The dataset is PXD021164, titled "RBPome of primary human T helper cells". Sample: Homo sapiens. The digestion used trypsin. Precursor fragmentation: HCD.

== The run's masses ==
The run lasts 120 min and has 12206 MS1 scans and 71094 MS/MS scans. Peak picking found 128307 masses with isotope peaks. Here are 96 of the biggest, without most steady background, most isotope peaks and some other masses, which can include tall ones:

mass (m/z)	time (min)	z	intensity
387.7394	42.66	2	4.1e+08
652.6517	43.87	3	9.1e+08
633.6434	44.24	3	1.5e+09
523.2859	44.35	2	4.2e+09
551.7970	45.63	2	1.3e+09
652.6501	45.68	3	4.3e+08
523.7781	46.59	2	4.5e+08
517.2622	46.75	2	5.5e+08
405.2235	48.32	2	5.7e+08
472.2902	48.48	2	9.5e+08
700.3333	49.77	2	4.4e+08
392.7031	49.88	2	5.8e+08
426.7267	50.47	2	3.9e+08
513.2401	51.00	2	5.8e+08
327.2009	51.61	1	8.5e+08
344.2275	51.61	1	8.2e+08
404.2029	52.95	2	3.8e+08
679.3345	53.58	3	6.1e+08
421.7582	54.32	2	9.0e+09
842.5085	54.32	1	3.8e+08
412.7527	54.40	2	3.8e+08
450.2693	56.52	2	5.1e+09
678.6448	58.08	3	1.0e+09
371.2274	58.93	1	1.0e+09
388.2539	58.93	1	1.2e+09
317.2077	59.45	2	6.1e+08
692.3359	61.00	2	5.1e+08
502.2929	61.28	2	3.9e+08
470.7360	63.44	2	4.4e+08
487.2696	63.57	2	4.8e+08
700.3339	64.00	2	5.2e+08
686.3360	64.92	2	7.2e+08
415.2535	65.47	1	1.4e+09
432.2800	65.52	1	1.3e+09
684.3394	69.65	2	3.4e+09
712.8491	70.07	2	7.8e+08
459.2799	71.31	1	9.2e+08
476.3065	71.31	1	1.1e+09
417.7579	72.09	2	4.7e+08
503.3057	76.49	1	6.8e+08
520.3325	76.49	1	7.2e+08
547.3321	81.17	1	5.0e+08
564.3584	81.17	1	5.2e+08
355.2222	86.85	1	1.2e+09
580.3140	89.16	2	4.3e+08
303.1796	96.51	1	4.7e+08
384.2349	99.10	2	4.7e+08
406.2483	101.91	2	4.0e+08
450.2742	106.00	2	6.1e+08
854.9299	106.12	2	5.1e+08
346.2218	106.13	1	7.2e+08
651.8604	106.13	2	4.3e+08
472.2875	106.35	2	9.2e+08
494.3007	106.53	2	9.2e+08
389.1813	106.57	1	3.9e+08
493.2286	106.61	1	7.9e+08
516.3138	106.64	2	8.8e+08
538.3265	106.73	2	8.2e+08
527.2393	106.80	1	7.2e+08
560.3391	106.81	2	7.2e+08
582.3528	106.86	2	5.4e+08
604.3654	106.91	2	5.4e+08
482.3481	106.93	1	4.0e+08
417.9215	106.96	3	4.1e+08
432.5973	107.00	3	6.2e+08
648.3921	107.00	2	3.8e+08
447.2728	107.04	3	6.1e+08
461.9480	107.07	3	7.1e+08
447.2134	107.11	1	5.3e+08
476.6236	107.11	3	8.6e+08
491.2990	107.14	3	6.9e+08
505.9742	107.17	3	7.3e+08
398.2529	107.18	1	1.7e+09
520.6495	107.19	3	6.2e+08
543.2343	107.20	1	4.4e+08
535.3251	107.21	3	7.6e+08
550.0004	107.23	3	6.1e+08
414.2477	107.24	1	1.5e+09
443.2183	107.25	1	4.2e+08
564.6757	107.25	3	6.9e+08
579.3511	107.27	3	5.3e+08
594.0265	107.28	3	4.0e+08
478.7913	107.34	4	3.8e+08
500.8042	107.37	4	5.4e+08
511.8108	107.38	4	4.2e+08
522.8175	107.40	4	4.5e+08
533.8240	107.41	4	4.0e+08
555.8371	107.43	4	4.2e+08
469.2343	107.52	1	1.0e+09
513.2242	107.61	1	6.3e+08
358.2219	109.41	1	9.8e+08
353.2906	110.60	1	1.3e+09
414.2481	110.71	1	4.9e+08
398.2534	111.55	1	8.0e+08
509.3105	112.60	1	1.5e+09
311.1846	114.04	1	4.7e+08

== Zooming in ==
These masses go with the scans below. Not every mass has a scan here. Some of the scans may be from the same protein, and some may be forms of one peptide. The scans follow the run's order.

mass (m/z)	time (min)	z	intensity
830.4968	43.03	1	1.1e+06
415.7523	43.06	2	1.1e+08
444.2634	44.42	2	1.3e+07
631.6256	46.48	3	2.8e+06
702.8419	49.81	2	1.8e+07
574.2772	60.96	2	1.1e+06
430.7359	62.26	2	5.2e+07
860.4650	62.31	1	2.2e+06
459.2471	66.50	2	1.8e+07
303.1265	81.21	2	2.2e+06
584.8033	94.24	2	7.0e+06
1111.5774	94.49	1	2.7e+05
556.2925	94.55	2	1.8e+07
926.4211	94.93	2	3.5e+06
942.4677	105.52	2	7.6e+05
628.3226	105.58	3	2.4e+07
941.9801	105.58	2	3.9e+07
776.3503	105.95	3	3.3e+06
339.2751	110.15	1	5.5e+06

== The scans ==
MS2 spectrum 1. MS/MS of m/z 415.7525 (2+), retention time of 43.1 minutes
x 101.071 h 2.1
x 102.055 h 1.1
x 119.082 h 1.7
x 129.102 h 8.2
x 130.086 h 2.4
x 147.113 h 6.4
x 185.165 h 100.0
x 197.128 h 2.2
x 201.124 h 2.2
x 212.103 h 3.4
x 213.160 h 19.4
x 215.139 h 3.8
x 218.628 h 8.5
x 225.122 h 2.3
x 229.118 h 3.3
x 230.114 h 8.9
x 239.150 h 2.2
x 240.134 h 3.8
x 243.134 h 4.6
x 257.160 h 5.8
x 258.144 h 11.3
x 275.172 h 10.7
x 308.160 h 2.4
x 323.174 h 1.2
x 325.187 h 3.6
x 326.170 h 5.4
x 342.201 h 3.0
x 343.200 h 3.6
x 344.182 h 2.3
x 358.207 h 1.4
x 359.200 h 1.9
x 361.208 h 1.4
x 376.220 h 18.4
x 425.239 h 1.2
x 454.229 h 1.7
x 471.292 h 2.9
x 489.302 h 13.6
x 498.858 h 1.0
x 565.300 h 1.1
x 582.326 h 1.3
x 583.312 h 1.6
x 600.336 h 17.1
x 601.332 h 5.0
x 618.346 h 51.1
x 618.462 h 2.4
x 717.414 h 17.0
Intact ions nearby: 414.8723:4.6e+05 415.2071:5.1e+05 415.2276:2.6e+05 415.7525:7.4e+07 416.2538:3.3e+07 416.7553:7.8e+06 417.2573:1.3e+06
Peak identities: 147.11 is y1+, 275.17 is y2+, 376.22 is y3+, 489.30 is y4+, 618.35 is y5+, 717.41 is y6+, 213.16 is b2+, 342.20 is b3+, 129.10 is y1-H2O+, 130.09 is y1-NH3+, 257.16 is y2-H2O+, 258.14 is y2-NH3+, 358.21 is y3-H2O+, 471.29 is y4-H2O+, 600.34 is y5-H2O+, 185.17 is a2+, 197.13 is internal LT-H2O, 201.12 is internal VE-CO, 212.10 is internal TQ-H2O, 215.14 is internal LT, 225.12 is internal EL-H2O, 229.12 is internal VE, 230.11 is internal TQ, 243.13 is internal EL, 325.19 is internal LTQ-H2O, 326.17 is internal ELT-H2O, 343.20 is internal LTQ, 344.18 is internal ELT, 101.07 is Imm-Q, 102.06 is Imm-E
Top hit: LVELTQK, firm
Source protein: Leucine-rich PPR motif-containing protein, mitochondrial (LRPPRC, P42704) (or a close relative)

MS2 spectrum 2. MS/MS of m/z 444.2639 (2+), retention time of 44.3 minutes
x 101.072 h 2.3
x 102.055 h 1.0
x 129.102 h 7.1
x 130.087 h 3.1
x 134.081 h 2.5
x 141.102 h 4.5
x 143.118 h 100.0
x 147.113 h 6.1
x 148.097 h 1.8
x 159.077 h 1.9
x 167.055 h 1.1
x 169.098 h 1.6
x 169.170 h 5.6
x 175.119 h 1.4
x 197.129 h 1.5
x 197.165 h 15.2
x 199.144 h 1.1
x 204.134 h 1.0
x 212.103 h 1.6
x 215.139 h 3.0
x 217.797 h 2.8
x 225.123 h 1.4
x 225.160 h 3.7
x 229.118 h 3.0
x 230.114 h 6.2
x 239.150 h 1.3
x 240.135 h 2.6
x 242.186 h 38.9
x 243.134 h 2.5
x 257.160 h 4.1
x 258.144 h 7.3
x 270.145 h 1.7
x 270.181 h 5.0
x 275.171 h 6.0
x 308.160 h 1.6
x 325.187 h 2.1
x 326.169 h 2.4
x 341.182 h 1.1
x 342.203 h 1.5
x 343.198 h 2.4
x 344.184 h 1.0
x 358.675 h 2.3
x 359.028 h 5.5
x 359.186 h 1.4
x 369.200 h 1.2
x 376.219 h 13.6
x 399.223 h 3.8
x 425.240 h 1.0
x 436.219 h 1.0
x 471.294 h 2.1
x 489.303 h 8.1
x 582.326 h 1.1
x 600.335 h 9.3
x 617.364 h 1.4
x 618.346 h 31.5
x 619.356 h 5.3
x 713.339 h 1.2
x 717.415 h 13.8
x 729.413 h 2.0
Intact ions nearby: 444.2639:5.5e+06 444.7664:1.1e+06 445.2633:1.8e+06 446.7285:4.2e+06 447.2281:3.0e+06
Relative to scan 1, the neutral mass is about 57.02 Da heavier. The peaks in common include scan 1's y1+, y2+, y3+, y4+, y5+ and y6+. Moved by the same mass: that scan's b2+ to 270.18, b3+ to 399.22.
Peak identities: 147.11 is y1+, 275.17 is y2+, 376.22 is y3+, 489.30 is y4+, 618.35 is y5+, 717.42 is y6+, 270.18 is b2+, 399.22 is b3+, 129.10 is y1-H2O+, 130.09 is y1-NH3+, 257.16 is y2-H2O+, 258.14 is y2-NH3+, 471.29 is y4-H2O+, 600.34 is y5-H2O+, 143.12 is a1+, 242.19 is a2+, 197.13 is internal LT-H2O, 212.10 is internal TQ-H2O, 215.14 is internal LT, 225.12 is internal EL-H2O, 229.12 is internal VE, 230.11 is internal TQ, 243.13 is internal EL, 325.19 is internal LTQ-H2O, 326.17 is internal ELT-H2O, 342.20 is internal VEL, 343.20 is internal LTQ, 344.18 is internal ELT, 101.07 is Imm-Q, 102.06 is Imm-E
Top hit: [Carbamidomethyl]-LVELTQK, good
Source protein: Leucine-rich PPR motif-containing protein, mitochondrial (LRPPRC, P42704) (or a close relative)

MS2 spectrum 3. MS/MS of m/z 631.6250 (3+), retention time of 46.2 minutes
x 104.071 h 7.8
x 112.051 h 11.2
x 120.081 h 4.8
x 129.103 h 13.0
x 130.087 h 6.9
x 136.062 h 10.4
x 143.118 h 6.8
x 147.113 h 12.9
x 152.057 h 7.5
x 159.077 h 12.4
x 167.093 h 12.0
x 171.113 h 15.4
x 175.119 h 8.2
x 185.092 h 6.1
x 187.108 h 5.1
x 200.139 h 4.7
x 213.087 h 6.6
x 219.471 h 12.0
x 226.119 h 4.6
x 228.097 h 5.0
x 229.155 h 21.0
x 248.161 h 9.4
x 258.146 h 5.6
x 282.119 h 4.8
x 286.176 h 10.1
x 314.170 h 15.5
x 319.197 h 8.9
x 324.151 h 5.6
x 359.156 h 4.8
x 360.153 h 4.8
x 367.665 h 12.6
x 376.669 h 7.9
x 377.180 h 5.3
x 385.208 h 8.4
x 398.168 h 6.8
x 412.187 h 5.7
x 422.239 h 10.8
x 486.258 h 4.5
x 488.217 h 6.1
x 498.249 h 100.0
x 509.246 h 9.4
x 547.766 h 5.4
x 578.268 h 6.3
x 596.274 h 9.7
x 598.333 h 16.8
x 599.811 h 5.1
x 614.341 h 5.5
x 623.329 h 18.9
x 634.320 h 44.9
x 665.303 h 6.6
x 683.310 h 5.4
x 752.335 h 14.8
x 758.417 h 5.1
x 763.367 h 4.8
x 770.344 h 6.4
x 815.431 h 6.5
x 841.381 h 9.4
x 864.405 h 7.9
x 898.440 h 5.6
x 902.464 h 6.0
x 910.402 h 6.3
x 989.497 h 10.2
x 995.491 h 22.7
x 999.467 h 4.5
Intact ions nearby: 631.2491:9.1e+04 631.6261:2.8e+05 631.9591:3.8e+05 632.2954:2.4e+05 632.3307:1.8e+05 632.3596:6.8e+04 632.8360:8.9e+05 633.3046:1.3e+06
Peak identities: 147.11 is y1+, 422.24 is y3+, 634.32 is y5+, 763.37 is y6+, 864.41 is y7+, 282.12 is b2+, 509.25 is b4+, 596.27 is b5+, 683.31 is b6+, 770.34 is b7+, 841.38 is b8+, 129.10 is y1-H2O+, 130.09 is y1-NH3+, 258.15 is y2-NH3+, 578.27 is b5-H2O+, 665.30 is b6-H2O+, 752.34 is b7-H2O+, 376.67 is b7-H2O++, 412.19 is b8-H2O++, 910.40 is b9-H2O+, 167.09 is a1+, 360.15 is internal PDF, 120.08 is Imm-F
Top hit: H[Carbamidomethyl]SLNSSSASTTEPDFQK, tentative; or [Carbamidomethyl]-HSLNSSSASTTEPDFQK, speculative
Source protein: Leucine-rich PPR motif-containing protein, mitochondrial (LRPPRC, P42704), if the peptide is right

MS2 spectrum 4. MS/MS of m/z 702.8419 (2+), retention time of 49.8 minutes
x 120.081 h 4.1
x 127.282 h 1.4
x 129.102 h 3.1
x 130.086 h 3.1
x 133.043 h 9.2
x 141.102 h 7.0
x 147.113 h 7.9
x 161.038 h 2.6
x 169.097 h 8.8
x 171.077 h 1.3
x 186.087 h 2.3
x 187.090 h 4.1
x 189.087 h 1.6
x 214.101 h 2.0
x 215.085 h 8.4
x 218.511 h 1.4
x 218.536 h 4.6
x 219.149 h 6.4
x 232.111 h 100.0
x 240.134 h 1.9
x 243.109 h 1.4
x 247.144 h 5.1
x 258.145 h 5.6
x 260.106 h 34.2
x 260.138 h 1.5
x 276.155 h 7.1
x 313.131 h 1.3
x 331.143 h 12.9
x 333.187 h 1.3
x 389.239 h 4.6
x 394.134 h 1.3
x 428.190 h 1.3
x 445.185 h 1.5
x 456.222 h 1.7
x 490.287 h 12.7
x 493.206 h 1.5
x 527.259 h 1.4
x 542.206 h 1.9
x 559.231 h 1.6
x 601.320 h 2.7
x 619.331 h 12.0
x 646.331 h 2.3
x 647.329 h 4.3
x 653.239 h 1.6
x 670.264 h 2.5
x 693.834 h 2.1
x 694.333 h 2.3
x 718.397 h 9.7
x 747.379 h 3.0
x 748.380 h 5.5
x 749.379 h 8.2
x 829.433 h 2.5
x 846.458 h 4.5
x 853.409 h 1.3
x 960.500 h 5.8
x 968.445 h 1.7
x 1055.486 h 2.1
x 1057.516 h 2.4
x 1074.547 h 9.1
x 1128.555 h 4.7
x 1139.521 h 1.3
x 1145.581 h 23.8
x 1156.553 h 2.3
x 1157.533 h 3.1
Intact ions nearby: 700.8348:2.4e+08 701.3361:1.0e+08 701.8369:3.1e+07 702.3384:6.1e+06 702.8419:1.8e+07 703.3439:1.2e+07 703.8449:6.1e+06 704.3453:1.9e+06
Peak identities: 147.11 is y1+, 276.16 is y2+, 389.24 is y3+, 490.29 is y4+, 619.33 is y5+, 718.40 is y6+, 846.46 is y7+, 960.50 is y8+, 1074.55 is y9+, 1145.58 is y10+, 260.11 is b2+, 331.14 is b3+, 445.19 is b4+, 559.23 is b5+, 129.10 is y1-H2O+, 130.09 is y1-NH3+, 258.15 is y2-H2O+, 601.32 is y5-H2O+, 829.43 is y7-NH3+, 1057.52 is y9-NH3+, 1128.56 is y10-NH3+, 313.13 is b3-H2O+, 542.21 is b5-NH3+, 670.26 is b6-NH3+, 133.04 is a1+, 232.11 is a2+, 693.83 is p-H2O++, 694.33 is p-NH3++, 186.09 is internal AN, 243.11 is internal NQ, 428.19 is internal ANNQ, 456.22 is internal NNQV
Top hit: C[Carbamidomethyl]VANNQVETLEK, firm
Source protein: Leucine-rich PPR motif-containing protein, mitochondrial (LRPPRC, P42704)

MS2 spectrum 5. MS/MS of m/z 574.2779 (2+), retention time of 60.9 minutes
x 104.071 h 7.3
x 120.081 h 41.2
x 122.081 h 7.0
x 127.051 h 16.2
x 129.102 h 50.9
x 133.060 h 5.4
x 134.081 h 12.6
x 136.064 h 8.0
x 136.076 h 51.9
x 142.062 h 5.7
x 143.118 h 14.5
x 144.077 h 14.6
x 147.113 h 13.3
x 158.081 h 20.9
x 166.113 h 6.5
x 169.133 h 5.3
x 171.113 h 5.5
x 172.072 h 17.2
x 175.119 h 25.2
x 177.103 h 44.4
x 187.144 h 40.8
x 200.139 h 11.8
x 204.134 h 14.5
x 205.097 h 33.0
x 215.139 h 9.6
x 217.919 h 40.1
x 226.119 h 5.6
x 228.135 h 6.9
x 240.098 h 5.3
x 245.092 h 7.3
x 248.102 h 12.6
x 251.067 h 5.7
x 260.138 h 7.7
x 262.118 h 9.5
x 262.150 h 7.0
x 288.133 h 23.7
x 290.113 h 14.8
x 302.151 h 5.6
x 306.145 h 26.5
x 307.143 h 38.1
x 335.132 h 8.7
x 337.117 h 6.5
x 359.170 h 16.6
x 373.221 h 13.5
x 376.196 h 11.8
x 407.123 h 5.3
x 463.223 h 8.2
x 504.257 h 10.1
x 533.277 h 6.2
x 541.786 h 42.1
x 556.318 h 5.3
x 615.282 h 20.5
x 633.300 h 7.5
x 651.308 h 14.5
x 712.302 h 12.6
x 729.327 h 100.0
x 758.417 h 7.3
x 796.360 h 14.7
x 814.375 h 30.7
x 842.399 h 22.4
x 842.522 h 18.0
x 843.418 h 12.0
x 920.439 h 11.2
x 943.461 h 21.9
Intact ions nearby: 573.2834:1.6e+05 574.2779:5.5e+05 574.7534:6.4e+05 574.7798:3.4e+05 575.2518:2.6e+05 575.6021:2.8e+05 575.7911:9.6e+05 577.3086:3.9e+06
Peak identities: 175.12 is y1+, 262.15 is y2+, 376.20 is y3+, 615.28 is y6+, 729.33 is y7+, 842.40 is y8+, 943.46 is y9+, 205.10 is b2+, 306.15 is b3+, 533.28 is b5+, 359.17 is y3-NH3+, 712.30 is y7-NH3+, 463.22 is y9-H2O++, 288.13 is b3-H2O+, 177.10 is a2+, 240.10 is internal D[Dehydrated]AA, 120.08 is Imm-F
Top hit: GFTLND[Dehydrated]AANSR, good
Source protein: Leucine-rich PPR motif-containing protein, mitochondrial (LRPPRC, P42704)

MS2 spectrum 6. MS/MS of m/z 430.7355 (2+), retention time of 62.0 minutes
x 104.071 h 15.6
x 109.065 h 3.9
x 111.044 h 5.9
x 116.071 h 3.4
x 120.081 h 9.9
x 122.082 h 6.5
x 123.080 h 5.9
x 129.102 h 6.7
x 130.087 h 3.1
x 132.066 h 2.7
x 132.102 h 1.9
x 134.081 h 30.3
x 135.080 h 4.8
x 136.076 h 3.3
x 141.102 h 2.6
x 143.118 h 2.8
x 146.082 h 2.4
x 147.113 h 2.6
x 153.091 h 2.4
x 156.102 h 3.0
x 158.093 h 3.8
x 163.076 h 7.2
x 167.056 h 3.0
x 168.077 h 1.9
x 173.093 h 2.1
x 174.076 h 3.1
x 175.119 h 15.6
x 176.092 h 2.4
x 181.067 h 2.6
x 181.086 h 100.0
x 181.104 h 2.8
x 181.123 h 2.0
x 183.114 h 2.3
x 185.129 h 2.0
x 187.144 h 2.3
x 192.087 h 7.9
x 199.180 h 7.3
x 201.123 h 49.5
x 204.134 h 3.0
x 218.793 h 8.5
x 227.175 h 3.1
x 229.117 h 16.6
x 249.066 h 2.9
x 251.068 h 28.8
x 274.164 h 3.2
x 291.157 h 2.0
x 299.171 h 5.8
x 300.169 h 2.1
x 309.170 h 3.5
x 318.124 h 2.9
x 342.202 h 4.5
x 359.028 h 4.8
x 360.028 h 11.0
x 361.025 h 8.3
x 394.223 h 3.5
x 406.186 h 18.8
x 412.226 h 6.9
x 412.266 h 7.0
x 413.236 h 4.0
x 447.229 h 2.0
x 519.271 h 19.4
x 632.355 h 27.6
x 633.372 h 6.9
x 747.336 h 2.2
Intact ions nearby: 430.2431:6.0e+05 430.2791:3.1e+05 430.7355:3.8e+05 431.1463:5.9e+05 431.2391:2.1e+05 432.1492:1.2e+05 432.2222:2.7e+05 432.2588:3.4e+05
Peak identities: 175.12 is y1+, 406.19 is y3+, 519.27 is y4+, 632.36 is y5+, 229.12 is b2+, 342.20 is b3+, 158.09 is y1-NH3+, 318.12 is y2-NH3+, 201.12 is a2+
Top hit: DILIAC[Carbamidomethyl]R, good
Source protein: Leucine-rich PPR motif-containing protein, mitochondrial (LRPPRC, P42704)

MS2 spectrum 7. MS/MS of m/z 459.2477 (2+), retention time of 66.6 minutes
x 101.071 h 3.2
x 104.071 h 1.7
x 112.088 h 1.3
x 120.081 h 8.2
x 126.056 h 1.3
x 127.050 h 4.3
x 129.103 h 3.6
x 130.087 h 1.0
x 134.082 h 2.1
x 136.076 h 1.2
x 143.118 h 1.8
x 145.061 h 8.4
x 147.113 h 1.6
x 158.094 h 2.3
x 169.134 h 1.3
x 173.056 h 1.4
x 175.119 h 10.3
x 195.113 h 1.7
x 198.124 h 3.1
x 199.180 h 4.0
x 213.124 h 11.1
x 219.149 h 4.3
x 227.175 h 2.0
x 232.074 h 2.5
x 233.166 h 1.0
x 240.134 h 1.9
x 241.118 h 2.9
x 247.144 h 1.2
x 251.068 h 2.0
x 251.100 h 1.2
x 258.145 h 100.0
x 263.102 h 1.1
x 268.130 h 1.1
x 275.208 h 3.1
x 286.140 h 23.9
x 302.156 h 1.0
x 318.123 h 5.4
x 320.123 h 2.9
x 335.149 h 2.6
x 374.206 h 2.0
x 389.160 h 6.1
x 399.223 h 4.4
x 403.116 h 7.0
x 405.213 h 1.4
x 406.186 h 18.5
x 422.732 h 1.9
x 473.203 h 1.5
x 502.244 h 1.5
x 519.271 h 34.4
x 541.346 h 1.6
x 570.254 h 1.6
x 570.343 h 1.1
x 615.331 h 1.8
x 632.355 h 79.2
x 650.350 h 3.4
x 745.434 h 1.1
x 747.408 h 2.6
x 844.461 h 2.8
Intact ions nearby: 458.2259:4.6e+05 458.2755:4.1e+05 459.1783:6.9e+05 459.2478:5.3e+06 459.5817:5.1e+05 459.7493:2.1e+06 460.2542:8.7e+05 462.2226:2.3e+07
Relative to scan 6, the neutral mass is about 57.02 Da heavier. Recurring here: scan 6's y1+, y3+, y4+ and y5+. Moved by the same mass: that scan's b2+ to 286.14, b3+ to 399.22.
Peak identities: 175.12 is y1+, 335.15 is y2+, 406.19 is y3+, 519.27 is y4+, 632.36 is y5+, 745.43 is y6+, 173.06 is b1+, 286.14 is b2+, 399.22 is b3+, 158.09 is y1-NH3+, 318.12 is y2-NH3+, 389.16 is y3-NH3+, 502.24 is y4-NH3+, 615.33 is y5-NH3+, 268.13 is b2-H2O+, 145.06 is a1+, 258.15 is a2+, 199.18 is internal IL-CO, 227.18 is internal IL, 232.07 is internal AC[Carbamidomethyl], 112.09 is Imm-R-NH3
Top hit: [Carbamidomethyl]-DILIAC[Carbamidomethyl]R, fair; or D[Carbamidomethyl]ILIAC[Carbamidomethyl]R, speculative
Source protein: Leucine-rich PPR motif-containing protein, mitochondrial (LRPPRC, P42704)

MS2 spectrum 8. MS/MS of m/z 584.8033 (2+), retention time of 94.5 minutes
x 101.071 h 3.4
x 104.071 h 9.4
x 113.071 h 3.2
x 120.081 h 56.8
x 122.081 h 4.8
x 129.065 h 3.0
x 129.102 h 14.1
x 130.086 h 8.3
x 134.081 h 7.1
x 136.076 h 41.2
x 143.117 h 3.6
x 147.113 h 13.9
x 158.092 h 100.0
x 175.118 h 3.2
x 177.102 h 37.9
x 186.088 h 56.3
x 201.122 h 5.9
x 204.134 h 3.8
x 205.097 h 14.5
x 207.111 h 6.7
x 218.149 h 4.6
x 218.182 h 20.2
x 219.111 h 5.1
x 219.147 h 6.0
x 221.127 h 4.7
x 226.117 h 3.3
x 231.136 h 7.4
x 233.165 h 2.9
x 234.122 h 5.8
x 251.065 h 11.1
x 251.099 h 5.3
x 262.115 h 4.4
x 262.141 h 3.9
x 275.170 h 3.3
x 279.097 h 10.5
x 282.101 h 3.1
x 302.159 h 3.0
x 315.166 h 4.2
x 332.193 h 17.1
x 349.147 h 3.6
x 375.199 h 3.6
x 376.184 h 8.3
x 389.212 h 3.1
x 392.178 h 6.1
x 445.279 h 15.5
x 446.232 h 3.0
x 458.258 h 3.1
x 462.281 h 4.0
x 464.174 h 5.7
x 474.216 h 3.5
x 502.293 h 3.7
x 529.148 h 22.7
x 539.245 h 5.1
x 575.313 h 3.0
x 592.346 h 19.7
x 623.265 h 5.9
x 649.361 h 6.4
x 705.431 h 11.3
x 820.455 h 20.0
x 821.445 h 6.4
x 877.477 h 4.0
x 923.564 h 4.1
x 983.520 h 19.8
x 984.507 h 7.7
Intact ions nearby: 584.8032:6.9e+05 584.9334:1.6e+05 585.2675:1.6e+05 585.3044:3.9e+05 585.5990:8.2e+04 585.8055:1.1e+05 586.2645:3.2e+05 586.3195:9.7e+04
Peak identities: 147.11 is y1+, 218.15 is y2+, 332.19 is y3+, 445.28 is y4+, 592.35 is y5+, 705.43 is y6+, 820.46 is y7+, 983.52 is y8+, 186.09 is b2+, 349.15 is b3+, 464.17 is b4+, 129.10 is y1-H2O+, 130.09 is y1-NH3+, 201.12 is y2-NH3+, 315.17 is y3-NH3+, 575.31 is y5-NH3+, 158.09 is a2+, 279.10 is internal YD, 376.18 is internal DIF, 120.08 is Imm-F, 136.08 is Imm-Y
Top hit: [Carbamidomethyl]-GAYDIFLNAK, fair
Source protein: Leucine-rich PPR motif-containing protein, mitochondrial (LRPPRC, P42704), if the peptide is right

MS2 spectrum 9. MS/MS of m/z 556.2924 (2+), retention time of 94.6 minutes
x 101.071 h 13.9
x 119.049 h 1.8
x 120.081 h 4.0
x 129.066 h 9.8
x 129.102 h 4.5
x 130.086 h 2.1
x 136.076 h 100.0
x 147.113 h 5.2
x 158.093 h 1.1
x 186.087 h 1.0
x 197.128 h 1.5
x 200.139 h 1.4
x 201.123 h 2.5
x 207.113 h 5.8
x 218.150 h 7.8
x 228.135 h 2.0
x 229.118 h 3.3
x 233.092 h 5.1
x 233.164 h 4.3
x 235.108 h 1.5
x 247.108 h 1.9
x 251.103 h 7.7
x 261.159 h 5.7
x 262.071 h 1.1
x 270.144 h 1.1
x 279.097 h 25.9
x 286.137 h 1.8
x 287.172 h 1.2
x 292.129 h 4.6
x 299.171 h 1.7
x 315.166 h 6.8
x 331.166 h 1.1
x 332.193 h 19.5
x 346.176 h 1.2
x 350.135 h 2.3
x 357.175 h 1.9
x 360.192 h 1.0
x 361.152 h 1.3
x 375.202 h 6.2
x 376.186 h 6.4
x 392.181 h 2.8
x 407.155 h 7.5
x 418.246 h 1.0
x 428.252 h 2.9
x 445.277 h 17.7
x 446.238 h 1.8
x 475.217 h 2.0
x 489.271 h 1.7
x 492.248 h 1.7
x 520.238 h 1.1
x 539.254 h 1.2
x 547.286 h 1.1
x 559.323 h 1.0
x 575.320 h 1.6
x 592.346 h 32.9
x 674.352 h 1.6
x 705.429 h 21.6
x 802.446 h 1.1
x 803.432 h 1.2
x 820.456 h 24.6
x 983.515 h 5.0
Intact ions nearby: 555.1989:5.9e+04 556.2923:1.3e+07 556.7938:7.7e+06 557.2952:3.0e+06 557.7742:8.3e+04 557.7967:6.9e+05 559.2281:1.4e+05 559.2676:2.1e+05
Peak identities: 147.11 is y1+, 218.15 is y2+, 332.19 is y3+, 445.28 is y4+, 592.35 is y5+, 705.43 is y6+, 820.46 is y7+, 983.52 is y8+, 129.07 is b2+, 292.13 is b3+, 407.16 is b4+, 520.24 is b5+, 129.10 is y1-H2O+, 130.09 is y1-NH3+, 200.14 is y2-H2O+, 201.12 is y2-NH3+, 315.17 is y3-NH3+, 428.25 is y4-NH3+, 575.32 is y5-NH3+, 802.45 is y7-H2O+, 803.43 is y7-NH3+, 101.07 is a2+, 492.25 is a5+, 547.29 is p-H2O++, 158.09 is internal NA-CO, 186.09 is internal NA, 207.11 is internal AY-CO, 228.14 is internal LN, 229.12 is internal DI, 233.16 is internal IF-CO, 235.11 is internal AY, 251.10 is internal YD-CO, 261.16 is internal IF, 279.10 is internal YD, 299.17 is internal LNA, 350.14 is internal AYD, 375.20 is internal FLN, 376.19 is internal DIF, 392.18 is internal YDI, 446.24 is internal FLNA, 489.27 is internal DIFL, 539.25 is internal YDIF, 120.08 is Imm-F, 136.08 is Imm-Y
Top hit: GAYDIFLNAK, firm
Source protein: Leucine-rich PPR motif-containing protein, mitochondrial (LRPPRC, P42704)

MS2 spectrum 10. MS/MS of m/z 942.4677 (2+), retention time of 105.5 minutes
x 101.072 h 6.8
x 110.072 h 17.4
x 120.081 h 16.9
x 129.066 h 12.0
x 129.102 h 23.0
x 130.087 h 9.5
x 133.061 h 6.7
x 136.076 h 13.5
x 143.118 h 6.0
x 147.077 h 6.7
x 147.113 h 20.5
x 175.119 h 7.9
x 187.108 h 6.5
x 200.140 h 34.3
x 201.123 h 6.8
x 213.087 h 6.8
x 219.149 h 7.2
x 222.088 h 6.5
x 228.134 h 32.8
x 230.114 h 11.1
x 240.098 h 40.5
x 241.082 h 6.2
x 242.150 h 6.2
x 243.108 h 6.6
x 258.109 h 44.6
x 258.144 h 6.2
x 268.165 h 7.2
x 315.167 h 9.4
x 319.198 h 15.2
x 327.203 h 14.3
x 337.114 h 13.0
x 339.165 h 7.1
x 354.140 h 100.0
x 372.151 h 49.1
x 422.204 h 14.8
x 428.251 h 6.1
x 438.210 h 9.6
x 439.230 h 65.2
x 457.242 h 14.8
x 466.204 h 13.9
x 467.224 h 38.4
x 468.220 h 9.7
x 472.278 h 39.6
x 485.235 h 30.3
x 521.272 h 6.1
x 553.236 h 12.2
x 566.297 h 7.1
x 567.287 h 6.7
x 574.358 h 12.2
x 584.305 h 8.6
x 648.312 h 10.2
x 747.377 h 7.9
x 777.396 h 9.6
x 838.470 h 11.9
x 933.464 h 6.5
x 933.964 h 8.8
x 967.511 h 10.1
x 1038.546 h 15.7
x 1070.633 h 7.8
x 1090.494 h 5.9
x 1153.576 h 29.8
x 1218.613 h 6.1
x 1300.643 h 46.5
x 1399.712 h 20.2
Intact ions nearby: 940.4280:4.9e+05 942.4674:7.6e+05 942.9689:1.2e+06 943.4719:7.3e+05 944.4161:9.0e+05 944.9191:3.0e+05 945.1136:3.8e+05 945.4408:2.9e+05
Peak identities: 147.11 is y1+, 574.36 is y5+, 838.47 is y7+, 967.51 is y8+, 1038.55 is y9+, 1153.58 is y10+, 1300.64 is y11+, 1399.71 is y12+, 258.11 is b2+, 372.15 is b3+, 485.24 is b4+, 584.31 is b5+, 129.10 is y1-H2O+, 130.09 is y1-NH3+, 240.10 is b2-H2O+, 241.08 is b2-NH3+, 354.14 is b3-H2O+, 467.22 is b4-H2O+, 566.30 is b5-H2O+, 230.11 is a2+, 457.24 is a4+, 933.46 is p-H2O++, 933.96 is p-NH3++, 200.14 is internal NI-CO, 228.13 is internal NI, 243.11 is internal QN, 315.17 is internal SNL, 327.20 is internal NIV, 428.25 is internal SNLI, 101.07 is Imm-Q, 120.08 is Imm-F, 136.08 is Imm-Y
Top hit: EQNIVFN[Deamidated]AETYSNLIK, firm
Source protein: Leucine-rich PPR motif-containing protein, mitochondrial (LRPPRC, P42704)

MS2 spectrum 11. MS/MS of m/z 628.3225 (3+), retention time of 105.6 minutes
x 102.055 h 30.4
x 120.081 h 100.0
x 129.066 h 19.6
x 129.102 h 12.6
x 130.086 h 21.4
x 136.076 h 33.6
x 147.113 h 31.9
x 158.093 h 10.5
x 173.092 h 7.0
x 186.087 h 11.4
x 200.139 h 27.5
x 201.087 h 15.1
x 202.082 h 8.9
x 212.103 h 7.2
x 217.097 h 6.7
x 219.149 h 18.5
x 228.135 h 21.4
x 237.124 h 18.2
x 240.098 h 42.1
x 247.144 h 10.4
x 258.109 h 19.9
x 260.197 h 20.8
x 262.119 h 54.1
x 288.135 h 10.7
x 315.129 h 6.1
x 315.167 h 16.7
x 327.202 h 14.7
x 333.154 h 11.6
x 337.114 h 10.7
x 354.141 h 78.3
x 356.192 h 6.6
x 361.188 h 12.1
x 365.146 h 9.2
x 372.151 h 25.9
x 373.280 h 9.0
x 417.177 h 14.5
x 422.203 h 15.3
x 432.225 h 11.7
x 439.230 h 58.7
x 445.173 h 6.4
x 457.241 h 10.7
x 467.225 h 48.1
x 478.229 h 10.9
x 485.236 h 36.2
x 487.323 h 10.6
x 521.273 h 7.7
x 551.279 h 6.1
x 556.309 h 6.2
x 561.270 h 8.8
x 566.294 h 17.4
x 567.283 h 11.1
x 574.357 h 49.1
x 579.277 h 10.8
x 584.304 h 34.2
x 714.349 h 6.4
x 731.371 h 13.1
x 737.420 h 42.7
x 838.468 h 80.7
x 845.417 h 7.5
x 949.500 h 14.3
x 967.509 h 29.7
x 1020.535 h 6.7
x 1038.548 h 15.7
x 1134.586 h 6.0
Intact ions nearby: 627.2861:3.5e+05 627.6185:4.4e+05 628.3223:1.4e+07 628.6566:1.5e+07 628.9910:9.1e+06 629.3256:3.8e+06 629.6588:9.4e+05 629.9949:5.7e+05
Compared with scan 10, this peptide measures about 0.98 Da lighter. The peaks in common include that scan's b3+, b4+, b5+, y1+, y5+, y7+, y8+ and y9+.
Peak identities: 147.11 is y1+, 260.20 is y2+, 373.28 is y3+, 487.32 is y4+, 574.36 is y5+, 737.42 is y6+, 838.47 is y7+, 967.51 is y8+, 1038.55 is y9+, 258.11 is b2+, 372.15 is b3+, 485.24 is b4+, 584.30 is b5+, 731.37 is b6+, 845.42 is b7+, 129.10 is y1-H2O+, 130.09 is y1-NH3+, 949.50 is y8-H2O+, 1020.54 is y9-H2O+, 1134.59 is y10-H2O+, 240.10 is b2-H2O+, 354.14 is b3-H2O+, 467.23 is b4-H2O+, 566.29 is b5-H2O+, 567.28 is b5-NH3+, 714.35 is b6-NH3+, 102.06 is a1+, 457.24 is a4+, 556.31 is a5+, 158.09 is internal NA-CO, 173.09 is internal AE-CO, 186.09 is internal NA, 200.14 is internal NI-CO, 201.09 is internal AE, 202.08 is internal SN, 219.15 is internal VF-CO, 228.14 is internal NI, 247.14 is internal VF, 262.12 is internal FN, 315.13 is internal NAE, 315.17 is internal SNL, 327.20 is internal NIV, 333.15 is internal FNA, 356.19 is internal QNI, 361.19 is internal VFN, 365.15 is internal YSN, 432.23 is internal VFNA, 478.23 is internal YSNL, 120.08 is Imm-F, 136.08 is Imm-Y
Top hit: EQNIVFNAETYSNLIK, firm
Source protein: Leucine-rich PPR motif-containing protein, mitochondrial (LRPPRC, P42704)

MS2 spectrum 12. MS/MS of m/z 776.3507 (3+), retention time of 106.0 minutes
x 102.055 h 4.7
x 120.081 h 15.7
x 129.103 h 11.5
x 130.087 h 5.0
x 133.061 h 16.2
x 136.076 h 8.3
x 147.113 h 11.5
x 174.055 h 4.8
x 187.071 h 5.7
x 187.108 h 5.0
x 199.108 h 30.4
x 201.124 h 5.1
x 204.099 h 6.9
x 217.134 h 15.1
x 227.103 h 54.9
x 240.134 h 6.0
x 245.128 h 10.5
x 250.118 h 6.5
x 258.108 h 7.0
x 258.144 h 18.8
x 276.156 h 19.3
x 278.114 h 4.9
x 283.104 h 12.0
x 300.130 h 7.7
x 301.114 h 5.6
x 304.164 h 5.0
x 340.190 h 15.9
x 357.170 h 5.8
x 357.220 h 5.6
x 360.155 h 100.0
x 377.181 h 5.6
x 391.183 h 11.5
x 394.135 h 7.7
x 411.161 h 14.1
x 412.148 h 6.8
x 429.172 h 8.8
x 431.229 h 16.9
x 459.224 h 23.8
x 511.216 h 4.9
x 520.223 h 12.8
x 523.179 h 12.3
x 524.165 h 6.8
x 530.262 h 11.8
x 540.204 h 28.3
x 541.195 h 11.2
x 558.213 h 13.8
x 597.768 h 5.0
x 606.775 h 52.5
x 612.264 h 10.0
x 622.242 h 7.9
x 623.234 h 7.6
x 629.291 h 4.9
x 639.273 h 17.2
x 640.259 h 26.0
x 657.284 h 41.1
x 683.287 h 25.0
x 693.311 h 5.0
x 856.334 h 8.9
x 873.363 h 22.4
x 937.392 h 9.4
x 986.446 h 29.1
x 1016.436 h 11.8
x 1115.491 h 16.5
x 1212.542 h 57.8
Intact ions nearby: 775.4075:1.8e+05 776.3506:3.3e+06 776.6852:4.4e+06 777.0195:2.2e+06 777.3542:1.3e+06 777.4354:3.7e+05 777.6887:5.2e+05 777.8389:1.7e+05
Peak identities: 147.11 is y1+, 276.16 is y2+, 391.18 is y3+, 520.22 is y4+, 683.29 is y5+, 873.36 is y6+, 986.45 is y7+, 606.78 is y9++, 187.07 is b2+, 301.11 is b3+, 429.17 is b4+, 558.21 is b5+, 657.28 is b6+, 1016.44 is b9+, 1115.49 is b10+, 1212.54 is b11+, 129.10 is y1-H2O+, 130.09 is y1-NH3+, 258.14 is y2-H2O+, 856.33 is y6-NH3+, 597.77 is y9-H2O++, 283.10 is b3-H2O+, 411.16 is b4-H2O+, 412.15 is b4-NH3+, 540.20 is b5-H2O+, 639.27 is b6-H2O+, 640.26 is b6-NH3+, 102.06 is a1+, 629.29 is a6+, 199.11 is internal PE-CO, 217.13 is internal PF-CO, 227.10 is internal PE, 245.13 is internal PF, 258.11 is internal QE, 300.13 is internal GNQ, 304.16 is internal LW[Trp->Kynurenin], 360.16 is internal PFD, 459.22 is internal VPFD, 530.26 is internal PELW[Trp->Kynurenin], 120.08 is Imm-F, 136.08 is Imm-Y
Top hit: EGNQEVPFDVPELW[Trp->Kynurenin]YEDEK, good
Source protein: Leucine-rich PPR motif-containing protein, mitochondrial (LRPPRC, P42704)

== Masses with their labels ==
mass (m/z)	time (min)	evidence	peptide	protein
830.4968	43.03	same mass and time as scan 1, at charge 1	LVELTQK	LRPPRC (or a close relative)
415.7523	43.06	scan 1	LVELTQK	LRPPRC (or a close relative)
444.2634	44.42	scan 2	[Carbamidomethyl]-LVELTQK	LRPPRC (or a close relative)
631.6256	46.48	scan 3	H[Carbamidomethyl]SLNSSSASTTEPDFQK (uncertain)	LRPPRC, if the peptide is right
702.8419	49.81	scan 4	C[Carbamidomethyl]VANNQVETLEK	LRPPRC
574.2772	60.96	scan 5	GFTLND[Dehydrated]AANSR	LRPPRC
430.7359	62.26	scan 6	DILIAC[Carbamidomethyl]R	LRPPRC
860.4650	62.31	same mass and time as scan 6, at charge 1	DILIAC[Carbamidomethyl]R	LRPPRC
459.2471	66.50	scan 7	[Carbamidomethyl]-DILIAC[Carbamidomethyl]R (site uncertain)	LRPPRC
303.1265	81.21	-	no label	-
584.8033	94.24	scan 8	[Carbamidomethyl]-GAYDIFLNAK (uncertain)	LRPPRC, if the peptide is right
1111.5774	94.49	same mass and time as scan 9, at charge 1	GAYDIFLNAK	LRPPRC
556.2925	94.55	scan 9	GAYDIFLNAK	LRPPRC
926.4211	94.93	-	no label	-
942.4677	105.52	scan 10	EQNIVFN[Deamidated]AETYSNLIK	LRPPRC
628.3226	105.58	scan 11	EQNIVFNAETYSNLIK	LRPPRC
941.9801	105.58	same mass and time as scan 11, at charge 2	EQNIVFNAETYSNLIK	LRPPRC
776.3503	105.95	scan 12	EGNQEVPFDVPELW[Trp->Kynurenin]YEDEK	LRPPRC
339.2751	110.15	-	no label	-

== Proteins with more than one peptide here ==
- Scans 1, 2, 4, 5, 6, 7, 9, 10, 11 and 12: 7 peptides of Leucine-rich PPR motif-containing protein, mitochondrial (LRPPRC, P42704). These scans cover residues 930-948, 1002-1020, 1038-1044, 1050-1075 and 1099-1109 of its 1394 residues. 1 of the peptides could also come from a close relative. Scans 3 and 8 may belong here too.